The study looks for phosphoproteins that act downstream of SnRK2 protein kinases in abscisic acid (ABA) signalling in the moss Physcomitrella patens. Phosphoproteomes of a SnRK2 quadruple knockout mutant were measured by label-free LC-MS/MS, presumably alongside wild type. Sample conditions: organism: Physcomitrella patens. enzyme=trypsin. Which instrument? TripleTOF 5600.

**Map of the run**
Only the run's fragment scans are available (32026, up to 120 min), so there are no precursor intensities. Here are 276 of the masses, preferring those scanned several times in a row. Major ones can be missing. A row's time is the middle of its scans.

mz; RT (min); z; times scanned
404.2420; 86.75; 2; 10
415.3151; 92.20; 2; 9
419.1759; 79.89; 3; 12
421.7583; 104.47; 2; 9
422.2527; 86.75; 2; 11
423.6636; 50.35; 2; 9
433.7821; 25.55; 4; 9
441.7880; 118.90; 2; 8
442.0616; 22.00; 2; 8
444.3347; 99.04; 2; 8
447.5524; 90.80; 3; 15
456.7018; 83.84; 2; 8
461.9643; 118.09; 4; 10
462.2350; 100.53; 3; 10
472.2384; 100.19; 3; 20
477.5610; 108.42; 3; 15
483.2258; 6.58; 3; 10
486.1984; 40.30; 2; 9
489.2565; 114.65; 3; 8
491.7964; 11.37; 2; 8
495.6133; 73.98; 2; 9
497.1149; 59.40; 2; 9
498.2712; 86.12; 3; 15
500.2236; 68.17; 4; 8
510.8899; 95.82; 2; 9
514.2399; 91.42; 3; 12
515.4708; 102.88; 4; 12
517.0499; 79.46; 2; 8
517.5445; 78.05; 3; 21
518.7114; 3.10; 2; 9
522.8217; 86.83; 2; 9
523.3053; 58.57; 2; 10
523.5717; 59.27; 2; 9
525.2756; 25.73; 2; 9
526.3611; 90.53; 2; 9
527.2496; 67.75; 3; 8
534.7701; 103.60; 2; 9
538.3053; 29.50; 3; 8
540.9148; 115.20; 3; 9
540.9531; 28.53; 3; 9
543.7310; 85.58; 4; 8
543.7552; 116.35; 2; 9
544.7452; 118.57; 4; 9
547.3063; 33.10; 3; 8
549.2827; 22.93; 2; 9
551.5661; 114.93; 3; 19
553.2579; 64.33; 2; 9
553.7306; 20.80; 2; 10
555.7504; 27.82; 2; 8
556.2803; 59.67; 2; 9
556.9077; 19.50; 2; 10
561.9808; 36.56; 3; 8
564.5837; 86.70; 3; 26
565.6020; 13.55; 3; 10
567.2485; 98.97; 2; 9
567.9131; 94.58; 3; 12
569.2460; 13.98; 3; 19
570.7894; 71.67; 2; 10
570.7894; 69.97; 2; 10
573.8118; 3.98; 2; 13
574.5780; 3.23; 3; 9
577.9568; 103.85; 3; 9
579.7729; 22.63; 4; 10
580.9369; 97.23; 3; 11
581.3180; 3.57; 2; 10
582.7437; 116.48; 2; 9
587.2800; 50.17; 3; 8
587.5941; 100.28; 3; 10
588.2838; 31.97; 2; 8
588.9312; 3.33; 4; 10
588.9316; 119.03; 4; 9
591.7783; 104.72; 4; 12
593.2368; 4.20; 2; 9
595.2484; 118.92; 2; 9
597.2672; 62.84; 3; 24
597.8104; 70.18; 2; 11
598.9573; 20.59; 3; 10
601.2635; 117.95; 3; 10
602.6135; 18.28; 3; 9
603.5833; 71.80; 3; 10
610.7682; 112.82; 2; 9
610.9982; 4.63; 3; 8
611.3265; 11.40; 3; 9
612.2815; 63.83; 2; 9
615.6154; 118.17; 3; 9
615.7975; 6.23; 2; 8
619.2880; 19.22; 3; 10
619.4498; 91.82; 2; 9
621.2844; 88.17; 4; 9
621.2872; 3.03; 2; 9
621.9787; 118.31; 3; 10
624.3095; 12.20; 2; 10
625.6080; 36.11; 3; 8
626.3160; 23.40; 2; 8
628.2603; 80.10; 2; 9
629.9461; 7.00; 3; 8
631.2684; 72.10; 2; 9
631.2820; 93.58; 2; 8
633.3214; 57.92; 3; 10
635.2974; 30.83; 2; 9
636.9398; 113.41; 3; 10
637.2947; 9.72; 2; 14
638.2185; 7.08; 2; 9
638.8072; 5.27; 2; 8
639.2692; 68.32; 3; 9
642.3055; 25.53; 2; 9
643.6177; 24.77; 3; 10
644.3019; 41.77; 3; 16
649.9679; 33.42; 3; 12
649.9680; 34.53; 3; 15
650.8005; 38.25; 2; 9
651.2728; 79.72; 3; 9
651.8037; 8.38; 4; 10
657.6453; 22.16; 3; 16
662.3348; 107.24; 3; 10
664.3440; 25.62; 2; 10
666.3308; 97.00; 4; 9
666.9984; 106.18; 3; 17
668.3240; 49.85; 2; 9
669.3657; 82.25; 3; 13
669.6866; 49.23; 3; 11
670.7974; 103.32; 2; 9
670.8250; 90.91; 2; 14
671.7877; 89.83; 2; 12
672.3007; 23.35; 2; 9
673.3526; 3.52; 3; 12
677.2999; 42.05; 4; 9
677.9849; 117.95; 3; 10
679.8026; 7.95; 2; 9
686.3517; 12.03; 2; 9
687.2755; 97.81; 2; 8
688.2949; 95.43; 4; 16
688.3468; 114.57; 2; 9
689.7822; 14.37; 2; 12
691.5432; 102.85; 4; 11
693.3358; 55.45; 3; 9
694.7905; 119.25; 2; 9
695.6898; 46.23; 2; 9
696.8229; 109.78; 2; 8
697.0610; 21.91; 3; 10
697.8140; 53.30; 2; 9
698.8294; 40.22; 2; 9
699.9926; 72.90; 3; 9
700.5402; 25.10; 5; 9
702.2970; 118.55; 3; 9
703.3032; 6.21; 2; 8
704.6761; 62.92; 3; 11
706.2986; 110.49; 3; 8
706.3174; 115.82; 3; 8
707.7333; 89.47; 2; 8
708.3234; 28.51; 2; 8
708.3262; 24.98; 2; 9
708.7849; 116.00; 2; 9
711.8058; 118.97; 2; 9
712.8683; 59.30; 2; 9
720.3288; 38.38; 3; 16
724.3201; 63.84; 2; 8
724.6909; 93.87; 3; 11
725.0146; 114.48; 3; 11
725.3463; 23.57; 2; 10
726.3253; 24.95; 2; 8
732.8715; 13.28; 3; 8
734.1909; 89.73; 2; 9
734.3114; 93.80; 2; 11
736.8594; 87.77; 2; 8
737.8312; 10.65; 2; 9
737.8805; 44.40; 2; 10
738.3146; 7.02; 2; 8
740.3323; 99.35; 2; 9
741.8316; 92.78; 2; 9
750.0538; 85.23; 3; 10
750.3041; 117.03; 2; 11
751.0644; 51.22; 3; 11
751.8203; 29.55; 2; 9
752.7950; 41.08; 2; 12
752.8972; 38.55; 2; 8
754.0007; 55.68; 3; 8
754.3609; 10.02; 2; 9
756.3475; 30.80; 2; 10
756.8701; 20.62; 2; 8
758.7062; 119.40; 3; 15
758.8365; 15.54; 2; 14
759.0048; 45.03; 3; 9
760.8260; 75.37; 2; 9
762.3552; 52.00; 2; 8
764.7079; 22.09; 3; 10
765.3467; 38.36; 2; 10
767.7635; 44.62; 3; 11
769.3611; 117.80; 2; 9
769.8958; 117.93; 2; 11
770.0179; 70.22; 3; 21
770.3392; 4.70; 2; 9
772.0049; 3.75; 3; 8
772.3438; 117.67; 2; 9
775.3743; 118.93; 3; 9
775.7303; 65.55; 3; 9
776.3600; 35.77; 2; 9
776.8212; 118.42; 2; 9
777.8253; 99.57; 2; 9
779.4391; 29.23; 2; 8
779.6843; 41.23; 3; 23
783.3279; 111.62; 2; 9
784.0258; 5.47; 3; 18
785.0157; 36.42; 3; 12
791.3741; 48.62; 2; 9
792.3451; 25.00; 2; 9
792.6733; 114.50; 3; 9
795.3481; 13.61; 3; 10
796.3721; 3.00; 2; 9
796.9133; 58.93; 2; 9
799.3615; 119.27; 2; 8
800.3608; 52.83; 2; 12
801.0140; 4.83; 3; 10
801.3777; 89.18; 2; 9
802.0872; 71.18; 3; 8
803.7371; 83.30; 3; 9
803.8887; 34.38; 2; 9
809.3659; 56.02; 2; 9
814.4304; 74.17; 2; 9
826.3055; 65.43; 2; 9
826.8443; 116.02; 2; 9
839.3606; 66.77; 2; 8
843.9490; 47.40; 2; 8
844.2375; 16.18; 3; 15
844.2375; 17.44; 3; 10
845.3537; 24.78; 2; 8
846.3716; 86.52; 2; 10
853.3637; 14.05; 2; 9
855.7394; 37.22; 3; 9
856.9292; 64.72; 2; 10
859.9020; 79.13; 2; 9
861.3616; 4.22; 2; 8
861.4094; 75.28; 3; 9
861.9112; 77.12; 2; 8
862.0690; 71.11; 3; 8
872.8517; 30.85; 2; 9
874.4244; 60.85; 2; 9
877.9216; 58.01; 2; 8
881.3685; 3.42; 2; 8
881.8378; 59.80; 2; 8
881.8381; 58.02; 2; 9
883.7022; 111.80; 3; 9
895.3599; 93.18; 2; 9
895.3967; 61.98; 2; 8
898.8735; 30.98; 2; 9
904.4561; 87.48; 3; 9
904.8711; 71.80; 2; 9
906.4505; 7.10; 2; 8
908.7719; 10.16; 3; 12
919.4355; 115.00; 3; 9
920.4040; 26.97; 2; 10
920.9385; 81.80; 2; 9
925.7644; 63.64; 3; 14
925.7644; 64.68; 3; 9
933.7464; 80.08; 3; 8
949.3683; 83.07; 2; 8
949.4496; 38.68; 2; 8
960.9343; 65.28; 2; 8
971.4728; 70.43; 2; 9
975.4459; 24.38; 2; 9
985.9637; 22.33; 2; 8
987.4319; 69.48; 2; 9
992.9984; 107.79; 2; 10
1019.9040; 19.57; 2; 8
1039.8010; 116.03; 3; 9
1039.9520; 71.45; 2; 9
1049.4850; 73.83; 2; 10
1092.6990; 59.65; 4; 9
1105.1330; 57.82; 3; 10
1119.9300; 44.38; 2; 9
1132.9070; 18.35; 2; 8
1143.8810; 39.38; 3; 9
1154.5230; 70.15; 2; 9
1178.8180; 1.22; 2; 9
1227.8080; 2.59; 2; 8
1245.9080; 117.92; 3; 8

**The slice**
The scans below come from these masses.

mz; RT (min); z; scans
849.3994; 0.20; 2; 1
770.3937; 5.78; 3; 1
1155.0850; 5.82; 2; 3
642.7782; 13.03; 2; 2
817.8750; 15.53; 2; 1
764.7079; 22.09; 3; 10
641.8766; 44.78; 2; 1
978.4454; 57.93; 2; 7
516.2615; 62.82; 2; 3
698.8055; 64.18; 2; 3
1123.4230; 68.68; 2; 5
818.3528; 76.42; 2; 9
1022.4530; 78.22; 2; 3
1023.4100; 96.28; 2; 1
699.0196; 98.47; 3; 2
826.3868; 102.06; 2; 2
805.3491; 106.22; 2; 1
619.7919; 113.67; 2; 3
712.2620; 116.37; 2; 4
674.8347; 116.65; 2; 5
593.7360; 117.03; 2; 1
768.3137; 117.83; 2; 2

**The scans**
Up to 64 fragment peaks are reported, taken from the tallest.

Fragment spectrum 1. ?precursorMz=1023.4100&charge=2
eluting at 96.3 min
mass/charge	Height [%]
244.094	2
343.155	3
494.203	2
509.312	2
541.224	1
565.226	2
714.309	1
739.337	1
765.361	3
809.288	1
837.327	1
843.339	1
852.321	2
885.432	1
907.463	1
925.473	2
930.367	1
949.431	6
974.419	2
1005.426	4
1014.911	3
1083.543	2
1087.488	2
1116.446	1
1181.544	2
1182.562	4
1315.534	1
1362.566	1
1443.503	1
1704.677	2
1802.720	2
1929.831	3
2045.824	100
Peaks accounted for:
mz,ion
949.43,y8
1014.91,precursor-NH3²⁺
343.16,b3
765.36,y6
852.32,y15²⁺
244.09,b2
1802.72,y16
974.42,precursor-H3PO4²⁺
565.23,y4
1116.45,y9
930.37,b9
714.31,b7
843.34,b8
1362.57,y12-H3PO4
885.43,y8-CH4SO
Sequence: NEVGGEQESS[Phospho]PSSLM[Oxidation]NER, 90%

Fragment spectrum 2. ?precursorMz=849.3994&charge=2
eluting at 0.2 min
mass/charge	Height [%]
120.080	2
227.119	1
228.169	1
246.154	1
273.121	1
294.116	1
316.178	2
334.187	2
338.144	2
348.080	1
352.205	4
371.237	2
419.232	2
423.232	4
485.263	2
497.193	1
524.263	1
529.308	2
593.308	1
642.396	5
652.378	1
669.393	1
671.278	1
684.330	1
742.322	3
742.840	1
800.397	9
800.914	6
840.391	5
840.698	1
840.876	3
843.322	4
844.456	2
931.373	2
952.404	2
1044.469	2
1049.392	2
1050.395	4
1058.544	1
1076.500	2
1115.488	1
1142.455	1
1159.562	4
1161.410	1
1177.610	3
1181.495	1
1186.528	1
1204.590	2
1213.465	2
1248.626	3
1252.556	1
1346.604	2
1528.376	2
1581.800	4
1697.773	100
Peaks accounted for:
mz,ion
800.40,precursor-H3PO4²⁺
642.40,y6
840.39,precursor-H2O²⁺
423.23,b4
352.21,b3
840.88,precursor-NH3²⁺
1248.63,y12-H3PO4
742.32,y13²⁺
844.46,y8
334.19,b3-H2O
529.31,y5
371.24,y3
1346.60,y12
593.31,b6-H3PO4
Sequence: LTHATS[Phospho]YSDIGTPVR, 70%; alternatively LTHAT[Phospho]SYSDIGTPVR, 25%
Same sequence; the site is what is uncertain.

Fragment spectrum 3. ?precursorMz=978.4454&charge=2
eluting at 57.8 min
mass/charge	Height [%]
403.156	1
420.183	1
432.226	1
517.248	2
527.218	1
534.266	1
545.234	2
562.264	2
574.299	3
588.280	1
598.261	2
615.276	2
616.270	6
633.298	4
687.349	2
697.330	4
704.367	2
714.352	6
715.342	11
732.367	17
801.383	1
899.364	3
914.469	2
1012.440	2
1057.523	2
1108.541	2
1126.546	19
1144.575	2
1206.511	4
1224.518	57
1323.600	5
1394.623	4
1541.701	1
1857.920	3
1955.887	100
Peaks accounted for:
mz,ion
1955.89,precursor
1224.52,y12
1126.55,b12-H2O
732.37,b8
715.34,b8-NH3
714.35,b8-H2O
616.27,b7-NH3
1323.60,y13
1394.62,y14
1206.51,y12-H2O
633.30,b7
899.36,y9
574.30,y6
545.23,b6-NH3
562.26,b6
914.47,y10-H3PO4
1012.44,y10
1144.58,b12
1057.52,b11
801.38,y9-H3PO4
432.23,int. NFAV
534.27,a6
1541.70,y15
Sequence: GGVSNFAVPDLSGT[Phospho]NGQGAK, 90%

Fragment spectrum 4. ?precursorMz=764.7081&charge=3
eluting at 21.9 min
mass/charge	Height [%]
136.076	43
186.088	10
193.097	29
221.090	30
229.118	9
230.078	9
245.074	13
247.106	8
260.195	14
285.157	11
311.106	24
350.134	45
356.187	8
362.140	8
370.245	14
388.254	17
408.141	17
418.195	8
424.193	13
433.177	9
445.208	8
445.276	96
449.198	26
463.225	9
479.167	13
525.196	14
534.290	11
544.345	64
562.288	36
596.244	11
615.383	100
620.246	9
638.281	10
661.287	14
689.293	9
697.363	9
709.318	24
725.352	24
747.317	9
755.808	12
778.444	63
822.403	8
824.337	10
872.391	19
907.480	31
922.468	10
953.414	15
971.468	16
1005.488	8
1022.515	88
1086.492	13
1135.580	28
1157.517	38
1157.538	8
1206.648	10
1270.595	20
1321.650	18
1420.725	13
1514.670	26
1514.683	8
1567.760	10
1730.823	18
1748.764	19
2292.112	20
Peaks accounted for:
mz,ion
615.38,y6
445.28,y4
1022.52,y9
544.35,y5
778.44,y7
350.13,b3
136.08,imm. Y
1157.52,b10
562.29,b5
907.48,y8
221.09,b2
193.10,a2
1135.58,y10
449.20,b4
1514.67,b13
311.11,int. YM[Oxidation]
725.35,b6
2292.11,precursor
1270.60,b11
1748.76,b15
872.39,b7
1321.65,y12
1730.82,y15
408.14,int. DEY
388.25,y3
971.47,b8
260.20,y2
370.25,y3-H2O
1420.73,y13
1086.49,b9
534.29,a5
285.16,int. VGQ
186.09,int. GQ
922.47,y16²⁺
1206.65,y11
1567.76,y14
433.18,int. M[Oxidation]VDA
229.12,int. EV
362.14,int. M[Oxidation]VD
1005.49,y9-NH3
Sequence: GYEVLYM[Oxidation]VDAIDEYAVGQLK, 99%

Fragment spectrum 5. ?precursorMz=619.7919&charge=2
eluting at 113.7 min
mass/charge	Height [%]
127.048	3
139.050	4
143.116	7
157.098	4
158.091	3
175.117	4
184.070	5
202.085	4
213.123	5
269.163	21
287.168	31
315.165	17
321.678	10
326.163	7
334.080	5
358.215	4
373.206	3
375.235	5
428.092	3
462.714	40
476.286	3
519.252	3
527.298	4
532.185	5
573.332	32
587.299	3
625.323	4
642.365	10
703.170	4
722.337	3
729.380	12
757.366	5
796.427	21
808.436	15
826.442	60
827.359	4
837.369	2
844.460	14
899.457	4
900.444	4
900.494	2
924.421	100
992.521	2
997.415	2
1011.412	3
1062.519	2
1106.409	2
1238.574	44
Peaks accounted for:
mz,ion
924.42,y8
826.44,y8-H3PO4
1238.57,precursor
462.71,y8²⁺
573.33,y5
287.17,a4
315.17,b4
729.38,y7-H3PO4
321.68,y6-H3PO4²⁺
642.37,y6-H3PO4
184.07,b3-H2O
375.24,y3
175.12,y1
827.36,y7
358.22,y3-NH3
202.09,b3
519.25,y9²⁺
722.34,y6-H2O
158.09,y1-NH3
476.29,y4
Sequence: GSGIPSS[Phospho]PTSIR, 95%

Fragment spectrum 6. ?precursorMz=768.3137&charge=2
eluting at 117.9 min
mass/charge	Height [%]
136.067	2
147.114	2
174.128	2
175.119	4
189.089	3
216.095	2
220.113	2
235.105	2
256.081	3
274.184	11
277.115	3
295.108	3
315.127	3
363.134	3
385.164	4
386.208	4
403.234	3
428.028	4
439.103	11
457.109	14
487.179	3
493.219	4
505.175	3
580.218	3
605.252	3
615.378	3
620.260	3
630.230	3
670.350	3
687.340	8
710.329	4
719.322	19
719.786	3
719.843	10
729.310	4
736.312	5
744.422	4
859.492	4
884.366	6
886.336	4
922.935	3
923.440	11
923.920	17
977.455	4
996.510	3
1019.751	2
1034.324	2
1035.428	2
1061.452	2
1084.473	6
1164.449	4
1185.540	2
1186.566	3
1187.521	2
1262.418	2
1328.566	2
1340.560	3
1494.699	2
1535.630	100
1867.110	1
Peaks accounted for:
mz,ion
719.32,precursor-H3PO4²⁺
274.18,y2
736.31,precursor-CH4SO²⁺
175.12,y1
386.21,y3-NH3
744.42,y6
1164.45,b10-H3PO4
615.38,y5
996.51,y8
295.11,b3-H3PO4
403.23,y3
1034.32,b8
1035.43,b9-H3PO4
1262.42,b10
Sequence: [Gln->pyro-Glu]-QNS[Phospho]M[Oxidation]HDEIVEVR, 99%

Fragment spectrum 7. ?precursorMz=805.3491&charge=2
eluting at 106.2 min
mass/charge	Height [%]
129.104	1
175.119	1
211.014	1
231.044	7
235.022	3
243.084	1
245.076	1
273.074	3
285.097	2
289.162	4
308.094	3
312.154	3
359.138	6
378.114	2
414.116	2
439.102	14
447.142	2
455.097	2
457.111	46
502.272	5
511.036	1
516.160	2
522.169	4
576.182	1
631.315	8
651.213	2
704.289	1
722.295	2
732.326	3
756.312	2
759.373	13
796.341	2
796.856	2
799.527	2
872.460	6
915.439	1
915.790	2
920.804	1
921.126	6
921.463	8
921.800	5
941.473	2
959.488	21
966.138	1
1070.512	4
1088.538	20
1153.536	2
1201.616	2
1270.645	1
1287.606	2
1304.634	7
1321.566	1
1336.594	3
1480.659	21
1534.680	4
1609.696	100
Peaks accounted for:
mz,ion
1609.70,precursor
959.49,y8
1088.54,y9
759.37,y6
631.32,y5
872.46,y7
502.27,y4
522.17,b2
1070.51,y9-H2O
289.16,y2
651.21,b3
796.34,precursor-H2O²⁺
941.47,y8-H2O
1201.62,y10
175.12,y1
Sequence: C[Glutathione]LESLQENVNR, 90%

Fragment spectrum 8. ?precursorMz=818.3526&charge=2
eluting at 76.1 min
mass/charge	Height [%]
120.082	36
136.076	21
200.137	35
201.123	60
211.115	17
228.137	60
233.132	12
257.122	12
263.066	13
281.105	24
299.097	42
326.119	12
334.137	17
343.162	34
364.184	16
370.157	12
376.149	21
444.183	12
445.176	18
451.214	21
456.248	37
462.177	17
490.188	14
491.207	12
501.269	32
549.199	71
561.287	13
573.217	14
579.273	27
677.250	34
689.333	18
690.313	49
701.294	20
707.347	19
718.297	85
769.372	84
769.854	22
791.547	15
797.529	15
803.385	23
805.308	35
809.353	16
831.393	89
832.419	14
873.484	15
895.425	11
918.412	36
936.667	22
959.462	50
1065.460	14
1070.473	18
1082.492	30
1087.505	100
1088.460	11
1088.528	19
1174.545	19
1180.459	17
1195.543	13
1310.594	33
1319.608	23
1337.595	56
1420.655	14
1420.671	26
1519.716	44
Peaks accounted for:
mz,ion
1087.51,b9
831.39,b7
718.30,b6
769.37,precursor-H3PO4²⁺
549.20,y4
228.14,b2
201.12,y2-H3PO4
1337.60,b11
959.46,b8
690.31,a6
299.10,y2
456.25,b4
918.41,y7
200.14,a2
805.31,y6
677.25,y5
343.16,b3
1310.59,y11-H3PO4
1082.49,y9-H3PO4
579.27,y5-H3PO4
1319.61,b11-H2O
451.21,y4-H3PO4
136.08,imm. Y
701.29,b6-NH3
707.35,y6-H3PO4
1174.55,b10
1070.47,b9-NH3
1180.46,y9
809.35,precursor-H2O²⁺
364.18,y3-H3PO4
1420.66,b12-H3PO4
1195.54,y10-H3PO4
Sequence: NLDIDM[Oxidation]IQQSYT[Phospho]V, 99%

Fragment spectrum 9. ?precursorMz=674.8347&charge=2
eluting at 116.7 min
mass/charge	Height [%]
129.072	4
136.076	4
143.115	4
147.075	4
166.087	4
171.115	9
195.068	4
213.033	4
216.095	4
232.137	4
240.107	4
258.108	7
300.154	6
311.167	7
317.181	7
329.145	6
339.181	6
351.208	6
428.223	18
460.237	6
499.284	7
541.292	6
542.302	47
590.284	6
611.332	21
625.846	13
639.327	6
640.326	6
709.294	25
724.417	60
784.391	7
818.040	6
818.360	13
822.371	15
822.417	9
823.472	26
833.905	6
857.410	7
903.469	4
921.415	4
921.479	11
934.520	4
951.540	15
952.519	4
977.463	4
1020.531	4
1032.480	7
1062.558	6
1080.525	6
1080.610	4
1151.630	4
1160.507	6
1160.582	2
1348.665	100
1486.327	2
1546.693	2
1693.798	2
Peaks accounted for:
mz,ion
724.42,y7-H3PO4
542.30,y5
823.47,y8-H3PO4
709.29,y6
611.33,y6-H3PO4
428.22,y4-NH3
822.37,y7
951.54,y9-H3PO4
625.85,precursor-H3PO4²⁺
171.12,b2
311.17,int. PNV
258.11,int. EQ
1032.48,y9-NH3
300.15,b3
329.15,int. AEQ
232.14,y2
143.12,a2
1151.63,y11-H3PO4
Sequence: VAEQVLS[Phospho]PNVGR, 99%

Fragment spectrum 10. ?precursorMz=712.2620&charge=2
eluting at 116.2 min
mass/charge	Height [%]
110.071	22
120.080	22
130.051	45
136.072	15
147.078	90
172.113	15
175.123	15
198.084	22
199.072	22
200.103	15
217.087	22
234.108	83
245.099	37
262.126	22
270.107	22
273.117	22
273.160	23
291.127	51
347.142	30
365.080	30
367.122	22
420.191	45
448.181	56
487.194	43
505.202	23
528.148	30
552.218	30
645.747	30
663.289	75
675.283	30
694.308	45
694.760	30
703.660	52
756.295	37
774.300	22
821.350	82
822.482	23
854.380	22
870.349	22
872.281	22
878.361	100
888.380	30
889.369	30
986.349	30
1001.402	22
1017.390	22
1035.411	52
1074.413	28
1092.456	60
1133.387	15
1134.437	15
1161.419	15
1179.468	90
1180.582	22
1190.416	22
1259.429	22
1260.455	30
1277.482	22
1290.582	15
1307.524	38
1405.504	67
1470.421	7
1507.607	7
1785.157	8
Peaks accounted for:
mz,ion
878.36,y9
1179.47,b13-H3PO4
147.08,y1
234.11,y2
821.35,y8
1092.46,b12-H3PO4
448.18,b5-H3PO4
1035.41,b11-H3PO4
291.13,y3
130.05,y1-NH3
420.19,y4-H2O
528.15,b5-H2O
1260.46,y13
505.20,b6-H3PO4
120.08,imm. F
270.11,int. PGD
273.12,y3-H2O
774.30,b9-H3PO4
872.28,b9
1190.42,b12
1259.43,b13-H2O
1133.39,b11
Sequence: YGS[Phospho]GTGPGDNFGSQ, 95%

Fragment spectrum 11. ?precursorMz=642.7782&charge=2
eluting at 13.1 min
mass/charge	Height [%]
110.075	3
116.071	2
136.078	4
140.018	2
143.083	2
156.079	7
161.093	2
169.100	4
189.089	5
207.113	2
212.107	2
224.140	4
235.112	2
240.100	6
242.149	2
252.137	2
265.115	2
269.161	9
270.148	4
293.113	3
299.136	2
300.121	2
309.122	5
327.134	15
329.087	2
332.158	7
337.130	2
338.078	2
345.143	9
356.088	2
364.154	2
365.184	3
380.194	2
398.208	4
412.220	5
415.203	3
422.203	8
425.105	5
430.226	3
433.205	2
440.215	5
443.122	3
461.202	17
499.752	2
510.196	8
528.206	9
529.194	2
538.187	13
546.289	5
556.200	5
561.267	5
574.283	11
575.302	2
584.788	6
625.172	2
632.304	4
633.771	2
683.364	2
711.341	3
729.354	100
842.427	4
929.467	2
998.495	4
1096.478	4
Peaks accounted for:
mz,ion
729.35,y6
461.20,int. PAYE
538.19,b5-H2O
269.16,y2
345.14,b4-H3PO4
528.21,a5
156.08,y1
189.09,b2
556.20,b5
561.27,y4
425.11,b4-H2O
136.08,imm. Y
842.43,y7
169.10,int. PA
632.30,y5
998.50,y9-H3PO4
398.21,y3
1096.48,y9
711.34,y6-H2O
443.12,b4
293.11,int. YE
365.18,y6²⁺
356.09,b3
161.09,a2
929.47,y8
633.77,precursor-H2O²⁺
338.08,b3-H2O
499.75,y9-H3PO4²⁺
364.15,int. AYE
380.19,y3-H2O
Sequence: STS[Phospho]SIPAYELH, 99%

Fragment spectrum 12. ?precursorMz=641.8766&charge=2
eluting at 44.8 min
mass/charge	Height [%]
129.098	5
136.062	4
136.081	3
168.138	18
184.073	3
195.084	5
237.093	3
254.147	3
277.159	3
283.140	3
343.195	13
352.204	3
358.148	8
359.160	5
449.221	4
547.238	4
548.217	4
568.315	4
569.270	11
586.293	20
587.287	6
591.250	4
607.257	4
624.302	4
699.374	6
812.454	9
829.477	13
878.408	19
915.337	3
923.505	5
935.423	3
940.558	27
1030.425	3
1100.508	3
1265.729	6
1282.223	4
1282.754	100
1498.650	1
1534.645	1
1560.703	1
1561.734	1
Peaks accounted for:
mz,ion
940.56,b9
586.29,b6
343.20,y3
569.27,b6-NH3
812.45,b8
699.37,b7
Sequence: RSGLGDILKPLN, 75%

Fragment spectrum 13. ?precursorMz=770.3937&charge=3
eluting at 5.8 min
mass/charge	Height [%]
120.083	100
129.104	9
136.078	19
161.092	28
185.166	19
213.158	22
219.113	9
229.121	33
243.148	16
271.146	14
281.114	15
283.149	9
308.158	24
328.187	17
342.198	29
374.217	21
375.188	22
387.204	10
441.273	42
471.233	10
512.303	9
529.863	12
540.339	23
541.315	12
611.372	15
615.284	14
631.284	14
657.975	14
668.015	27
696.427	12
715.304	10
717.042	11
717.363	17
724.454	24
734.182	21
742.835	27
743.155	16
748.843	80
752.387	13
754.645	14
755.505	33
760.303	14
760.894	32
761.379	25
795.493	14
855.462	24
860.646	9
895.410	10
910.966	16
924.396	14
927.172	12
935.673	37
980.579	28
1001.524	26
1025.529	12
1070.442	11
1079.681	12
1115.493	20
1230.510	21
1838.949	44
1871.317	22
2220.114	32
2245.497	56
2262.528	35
Peaks accounted for:
mz,ion
120.08,imm. F
748.84,y14-H2O²⁺
1838.95,b18
441.27,b4
2220.11,b21
342.20,b3
161.09,y2
980.58,b10
1001.52,b19²⁺
308.16,y3
724.45,b7
855.46,b17²⁺
540.34,b5
213.16,b2
1230.51,y11
136.08,imm. Y
185.17,a2
328.19,int. VEV
910.97,b18-H2O²⁺
611.37,b6
795.49,b8
219.11,int. FA
Sequence: LVEVVAIANAVSGNKDEEYFAA, 99%

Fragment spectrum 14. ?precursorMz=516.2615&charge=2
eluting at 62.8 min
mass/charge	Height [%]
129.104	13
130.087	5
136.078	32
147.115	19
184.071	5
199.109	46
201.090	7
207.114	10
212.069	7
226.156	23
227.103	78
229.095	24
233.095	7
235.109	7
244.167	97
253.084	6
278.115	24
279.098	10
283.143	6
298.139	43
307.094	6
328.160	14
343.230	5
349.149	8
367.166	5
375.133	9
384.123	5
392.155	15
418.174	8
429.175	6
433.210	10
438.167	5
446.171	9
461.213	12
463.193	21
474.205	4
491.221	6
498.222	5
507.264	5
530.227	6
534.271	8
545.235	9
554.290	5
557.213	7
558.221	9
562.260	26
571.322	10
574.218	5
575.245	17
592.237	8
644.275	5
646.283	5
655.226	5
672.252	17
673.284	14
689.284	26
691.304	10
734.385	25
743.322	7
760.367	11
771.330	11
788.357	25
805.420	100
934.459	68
Peaks accounted for:
mz,ion
805.42,y7
244.17,y2
227.10,b2
934.46,y8
199.11,a2
298.14,b3
136.08,imm. Y
689.28,b6
788.36,b7
734.39,y6
278.12,int. YN
229.10,int. NN
226.16,y2-H2O
463.19,int. AYNN
147.12,y1
575.25,b5
672.25,b6-NH3
392.16,int. YNN
328.16,int. NNV
129.10,y1-H2O
760.37,a7
771.33,b7-NH3
571.32,y5
207.11,int. AY-CO
558.22,b5-NH3
349.15,int. AYN
235.11,int. AY
491.22,int. YNNV
130.09,y1-NH3
343.23,y3
554.29,y5-NH3
507.26,precursor-H2O²⁺
Sequence: PEAYNNVPK, 99%

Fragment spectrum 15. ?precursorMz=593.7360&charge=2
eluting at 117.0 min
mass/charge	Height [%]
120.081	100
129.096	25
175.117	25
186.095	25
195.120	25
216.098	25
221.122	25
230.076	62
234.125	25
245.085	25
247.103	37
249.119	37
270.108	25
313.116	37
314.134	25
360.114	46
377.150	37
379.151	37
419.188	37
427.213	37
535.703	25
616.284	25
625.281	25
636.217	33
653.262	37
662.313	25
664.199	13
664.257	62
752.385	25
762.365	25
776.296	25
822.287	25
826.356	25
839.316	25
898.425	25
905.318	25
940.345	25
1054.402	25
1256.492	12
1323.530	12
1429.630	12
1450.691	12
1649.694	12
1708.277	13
Peaks accounted for:
mz,ion
120.08,imm. F
230.08,y2-NH3
664.26,y6-NH3
247.10,y2
249.12,a2
419.19,y4
653.26,b5
822.29,b7-NH3
839.32,b7
1054.40,b9
Sequence: FEDNFDATNN, 99%

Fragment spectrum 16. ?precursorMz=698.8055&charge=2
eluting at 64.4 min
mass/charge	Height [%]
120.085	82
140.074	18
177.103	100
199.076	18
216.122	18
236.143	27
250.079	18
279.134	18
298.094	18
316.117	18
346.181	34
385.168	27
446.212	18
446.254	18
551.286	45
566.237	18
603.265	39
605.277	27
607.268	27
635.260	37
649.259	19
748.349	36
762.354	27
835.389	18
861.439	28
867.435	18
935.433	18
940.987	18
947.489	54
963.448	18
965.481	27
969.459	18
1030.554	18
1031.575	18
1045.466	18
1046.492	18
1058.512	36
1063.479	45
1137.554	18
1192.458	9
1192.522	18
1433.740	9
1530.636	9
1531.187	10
Peaks accounted for:
mz,ion
177.10,a2
120.09,imm. F
551.29,y5-H3PO4
1063.48,y9
635.26,b6
748.35,b7
762.35,y6
965.48,y9-H3PO4
649.26,y5
835.39,b8
1045.47,y9-H2O
1192.52,y10
Sequence: GFESDVLSTS[Phospho]FK, 65%; alternatively GFESDVLST[Phospho]SFK, 15%; alternatively GFESDVLS[Phospho]TSFK, 10%
Same sequence; the site is what is uncertain.

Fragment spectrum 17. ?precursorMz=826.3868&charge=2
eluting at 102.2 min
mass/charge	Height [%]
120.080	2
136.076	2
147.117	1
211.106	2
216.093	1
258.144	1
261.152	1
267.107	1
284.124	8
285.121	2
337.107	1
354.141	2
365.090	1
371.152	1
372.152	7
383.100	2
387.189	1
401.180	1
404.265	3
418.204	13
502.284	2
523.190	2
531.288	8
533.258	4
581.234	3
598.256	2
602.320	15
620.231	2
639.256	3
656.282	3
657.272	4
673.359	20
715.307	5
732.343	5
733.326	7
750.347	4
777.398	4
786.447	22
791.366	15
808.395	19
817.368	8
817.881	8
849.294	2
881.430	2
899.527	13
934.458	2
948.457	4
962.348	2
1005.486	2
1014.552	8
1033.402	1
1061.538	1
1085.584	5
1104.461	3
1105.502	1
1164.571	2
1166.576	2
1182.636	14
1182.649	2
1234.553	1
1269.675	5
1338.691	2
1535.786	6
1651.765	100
Peaks accounted for:
mz,ion
1651.77,precursor
786.45,y7
673.36,y6
602.32,y5
418.20,y3
899.53,y8
817.88,precursor-NH3²⁺
1014.55,y9
817.37,precursor-H2O²⁺
284.12,int. PAD
531.29,y4
372.15,b4-H3PO4
1269.68,y12
1085.58,y10
777.40,precursor-H3PO4²⁺
1104.46,b11-NH3
849.29,b8-NH3
1182.65,y11
1338.69,y13-H3PO4
285.12,b3-H3PO4
383.10,b3
881.43,b9-H3PO4
1234.55,b12
365.09,b3-H2O
371.15,int. SPAD
401.18,y3-NH3
Sequence: QSS[Phospho]SPADLLAAINER, 90%; alternatively QS[Phospho]SSPADLLAAINER, 5%
Same sequence; the site is what is uncertain.

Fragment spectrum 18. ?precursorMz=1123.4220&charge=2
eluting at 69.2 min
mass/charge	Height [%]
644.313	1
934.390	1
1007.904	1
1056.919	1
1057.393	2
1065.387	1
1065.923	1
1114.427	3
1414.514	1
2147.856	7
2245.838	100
Peaks accounted for:
mz,ion
2245.84,precursor
1114.43,precursor-H2O²⁺
1007.90,b17-H3PO4²⁺
934.39,b16-H3PO4²⁺
1056.92,b17²⁺
1414.51,b11
644.31,b5
Sequence: KEEEKEES[Phospho]DDDM[Oxidation]GFSLFD, 35%; alternatively KEEEKEESDDDM[Oxidation]GFS[Phospho]LFD, 25%
Same sequence; the site is what is uncertain.

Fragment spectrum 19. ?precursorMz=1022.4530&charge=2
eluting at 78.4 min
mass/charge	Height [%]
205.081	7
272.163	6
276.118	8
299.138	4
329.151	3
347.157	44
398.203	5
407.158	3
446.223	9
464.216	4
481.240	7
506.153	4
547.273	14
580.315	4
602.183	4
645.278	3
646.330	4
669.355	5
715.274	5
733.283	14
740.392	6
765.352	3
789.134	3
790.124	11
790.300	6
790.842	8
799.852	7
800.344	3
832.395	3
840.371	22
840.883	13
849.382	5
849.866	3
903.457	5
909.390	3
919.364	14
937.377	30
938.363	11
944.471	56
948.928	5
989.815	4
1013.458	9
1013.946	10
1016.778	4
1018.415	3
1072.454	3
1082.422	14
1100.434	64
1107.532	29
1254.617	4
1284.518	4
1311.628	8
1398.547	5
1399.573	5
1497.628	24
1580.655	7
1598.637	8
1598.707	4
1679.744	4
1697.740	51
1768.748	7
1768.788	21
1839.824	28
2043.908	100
Peaks accounted for:
mz,ion
2043.91,precursor
1100.43,b11
944.47,y10
1697.74,b17
347.16,y4
937.38,b10
1107.53,y11
1839.82,b19
1497.63,b15
1768.79,b18
733.28,b8
1082.42,b11-H2O
919.36,b10-H2O
547.27,y6
1013.95,precursor-NH3²⁺
446.22,y5
1013.46,precursor-H2O²⁺
276.12,y3
1311.63,y13
205.08,y2
1580.66,b16-H2O
790.30,b9
272.16,int. TVA
398.20,int. PSNV
1398.55,b14
715.27,b8-H2O
602.18,b7-H2O
1598.71,b16
646.33,y7
506.15,b5
1679.74,b17-H2O
1254.62,y12
1284.52,b13
329.15,y4-H2O
Sequence: M[Oxidation]GADDGGLGFYPSNVTVAAGE, 99%

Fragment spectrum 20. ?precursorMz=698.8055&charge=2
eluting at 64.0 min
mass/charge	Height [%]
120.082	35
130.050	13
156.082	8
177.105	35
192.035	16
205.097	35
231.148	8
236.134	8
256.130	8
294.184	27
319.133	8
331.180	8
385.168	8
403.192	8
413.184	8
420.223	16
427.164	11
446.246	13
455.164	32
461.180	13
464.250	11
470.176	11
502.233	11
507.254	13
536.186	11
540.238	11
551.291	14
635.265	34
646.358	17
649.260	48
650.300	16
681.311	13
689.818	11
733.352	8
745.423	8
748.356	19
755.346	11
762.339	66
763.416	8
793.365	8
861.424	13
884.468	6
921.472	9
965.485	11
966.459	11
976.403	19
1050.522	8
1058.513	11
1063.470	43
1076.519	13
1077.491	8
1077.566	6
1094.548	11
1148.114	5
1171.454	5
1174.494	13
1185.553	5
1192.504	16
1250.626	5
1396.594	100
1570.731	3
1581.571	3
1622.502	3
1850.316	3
Peaks accounted for:
mz,ion
762.34,y6
649.26,y5
1063.47,y9
177.11,a2
205.10,b2
120.08,imm. F
635.27,b6
294.18,y2
748.36,b7
1192.50,y10
551.29,y5-H3PO4
461.18,y3
861.42,y7
1174.49,y10-H2O
464.25,y4-H3PO4
965.49,y9-H3PO4
1094.55,y10-H3PO4
Sequence: GFESDVLSTS[Phospho]FK, 98%

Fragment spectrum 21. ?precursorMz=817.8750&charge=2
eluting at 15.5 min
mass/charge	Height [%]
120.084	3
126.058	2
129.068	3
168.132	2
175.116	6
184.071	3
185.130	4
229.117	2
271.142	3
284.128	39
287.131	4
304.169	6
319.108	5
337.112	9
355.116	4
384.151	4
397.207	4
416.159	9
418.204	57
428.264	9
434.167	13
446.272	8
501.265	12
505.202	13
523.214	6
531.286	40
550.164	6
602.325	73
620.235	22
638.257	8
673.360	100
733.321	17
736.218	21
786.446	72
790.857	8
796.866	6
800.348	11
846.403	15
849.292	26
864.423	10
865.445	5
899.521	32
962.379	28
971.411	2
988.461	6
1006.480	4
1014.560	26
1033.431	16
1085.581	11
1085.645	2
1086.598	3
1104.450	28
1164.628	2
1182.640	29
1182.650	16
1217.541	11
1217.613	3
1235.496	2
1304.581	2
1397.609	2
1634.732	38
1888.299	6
Against scan 17, this peptide measures about 17.02 Da lighter. Recurring here: that scan's y4, y5, y6, y7, y8, y9, y10 and y11. Moved by the same mass: scan 17's b12 to 1217.54.
Peaks accounted for:
mz,ion
673.36,y6
602.33,y5
786.45,y7
418.20,y3
531.29,y4
1634.73,precursor
899.52,y8
962.38,b9
1104.45,b11
1014.56,y9
849.29,b8
736.22,b7
1182.65,y11
1033.43,b10
1217.54,b12
1085.58,y10
864.42,b9-H3PO4
175.12,y1
550.16,b5
523.21,b6-H3PO4
287.13,y2-NH3
397.21,int. PADL
1006.48,b11-H3PO4
229.12,int. DL
1164.63,y11-H2O
Sequence: [Gln->pyro-Glu]-QSSS[Phospho]PADLLAAINER, 80%; alternatively [Gln->pyro-Glu]-QSS[Phospho]SPADLLAAINER, 10%; alternatively [Gln->pyro-Glu]-QS[Phospho]SSPADLLAAINER, 5%
Same sequence; the site is what is uncertain.

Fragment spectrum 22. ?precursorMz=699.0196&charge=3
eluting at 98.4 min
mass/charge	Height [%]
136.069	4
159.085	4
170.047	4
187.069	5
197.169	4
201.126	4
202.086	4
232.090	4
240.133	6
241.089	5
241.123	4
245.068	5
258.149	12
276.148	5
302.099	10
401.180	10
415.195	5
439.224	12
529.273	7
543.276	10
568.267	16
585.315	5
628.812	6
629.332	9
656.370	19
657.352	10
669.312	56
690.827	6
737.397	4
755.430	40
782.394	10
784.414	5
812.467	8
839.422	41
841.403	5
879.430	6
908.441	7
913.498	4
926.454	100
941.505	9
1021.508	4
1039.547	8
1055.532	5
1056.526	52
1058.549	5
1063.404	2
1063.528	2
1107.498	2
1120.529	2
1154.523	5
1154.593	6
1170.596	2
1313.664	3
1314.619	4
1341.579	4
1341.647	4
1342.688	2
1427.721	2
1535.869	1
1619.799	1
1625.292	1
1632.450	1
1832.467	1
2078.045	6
Peaks accounted for:
mz,ion
926.45,y8
669.31,y5
1056.53,b10
839.42,y7
755.43,b7
656.37,b6
568.27,y4
258.15,y2-H2O
439.22,y3
782.39,y6
543.28,b5
302.10,int. GED
941.51,b9
812.47,b8
1039.55,y9
908.44,y8-H2O
628.81,b12²⁺
585.32,b11²⁺
841.40,y15²⁺
1021.51,y9-H2O
201.13,int. LS
1313.66,b13
Sequence: KGVEEIVGEDLSGLTEYEK, 99%

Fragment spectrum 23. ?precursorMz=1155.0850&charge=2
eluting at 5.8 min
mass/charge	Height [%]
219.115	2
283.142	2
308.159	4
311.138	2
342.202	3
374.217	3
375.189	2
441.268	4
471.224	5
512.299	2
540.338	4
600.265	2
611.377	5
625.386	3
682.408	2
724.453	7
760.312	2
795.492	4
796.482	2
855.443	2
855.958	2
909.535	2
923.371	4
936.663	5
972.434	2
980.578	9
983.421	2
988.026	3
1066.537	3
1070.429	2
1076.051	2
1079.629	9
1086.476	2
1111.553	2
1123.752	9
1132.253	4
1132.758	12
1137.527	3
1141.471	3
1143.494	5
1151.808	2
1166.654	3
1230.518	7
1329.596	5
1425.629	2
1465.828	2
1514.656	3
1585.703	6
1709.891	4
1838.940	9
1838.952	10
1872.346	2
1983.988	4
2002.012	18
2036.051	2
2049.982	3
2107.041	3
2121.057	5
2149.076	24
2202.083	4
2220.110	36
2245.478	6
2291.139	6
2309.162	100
The same neutral mass as scan 13, in a different charge state and at about the same time. Shared peaks include scan 13's b7, b8, b10, b17²⁺, b18, b21, y3 and y11.
Peaks accounted for:
mz,ion
2309.16,precursor
2220.11,b21
2149.08,b20
2002.01,b19
1838.95,b18
980.58,b10
1079.63,b11
724.45,b7
1230.52,y11
1585.70,y15
611.38,b6
1329.60,y12
1143.49,y10
471.22,y4
540.34,b5
441.27,b4
795.49,b8
2202.08,b21-H2O
1709.89,b17
1983.99,b19-H2O
308.16,y3
342.20,b3
1066.54,b20-NH3²⁺
1514.66,y14
311.14,int. YF
1465.83,b15
909.54,b9
1086.48,y9
855.44,b17²⁺
972.43,y8
600.27,y5
283.14,int. YF-CO
Sequence: LVEVVAIANAVSGNKDEEYFAA, 99%

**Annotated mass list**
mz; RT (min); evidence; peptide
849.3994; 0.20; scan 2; LTHATS[Phospho]YSDIGTPVR (site uncertain)
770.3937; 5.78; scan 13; LVEVVAIANAVSGNKDEEYFAA
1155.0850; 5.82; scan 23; LVEVVAIANAVSGNKDEEYFAA
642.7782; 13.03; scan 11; STS[Phospho]SIPAYELH
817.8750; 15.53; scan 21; [Gln->pyro-Glu]-QSSS[Phospho]PADLLAAINER (site uncertain)
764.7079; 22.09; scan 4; GYEVLYM[Oxidation]VDAIDEYAVGQLK
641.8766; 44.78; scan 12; RSGLGDILKPLN (uncertain)
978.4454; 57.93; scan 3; GGVSNFAVPDLSGT[Phospho]NGQGAK
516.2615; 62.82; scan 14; PEAYNNVPK
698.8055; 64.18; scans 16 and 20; GFESDVLSTS[Phospho]FK
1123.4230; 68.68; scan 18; KEEEKEES[Phospho]DDDM[Oxidation]GFSLFD (only a guess)
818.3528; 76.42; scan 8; NLDIDM[Oxidation]IQQSYT[Phospho]V
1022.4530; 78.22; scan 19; M[Oxidation]GADDGGLGFYPSNVTVAAGE
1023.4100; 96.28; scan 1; NEVGGEQESS[Phospho]PSSLM[Oxidation]NER
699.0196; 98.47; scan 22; KGVEEIVGEDLSGLTEYEK
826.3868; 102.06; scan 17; QSS[Phospho]SPADLLAAINER (site uncertain)
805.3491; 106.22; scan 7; C[Glutathione]LESLQENVNR
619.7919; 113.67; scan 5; GSGIPSS[Phospho]PTSIR
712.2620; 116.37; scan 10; YGS[Phospho]GTGPGDNFGSQ
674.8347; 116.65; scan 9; VAEQVLS[Phospho]PNVGR
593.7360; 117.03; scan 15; FEDNFDATNN
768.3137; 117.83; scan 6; [Gln->pyro-Glu]-QNS[Phospho]M[Oxidation]HDEIVEVR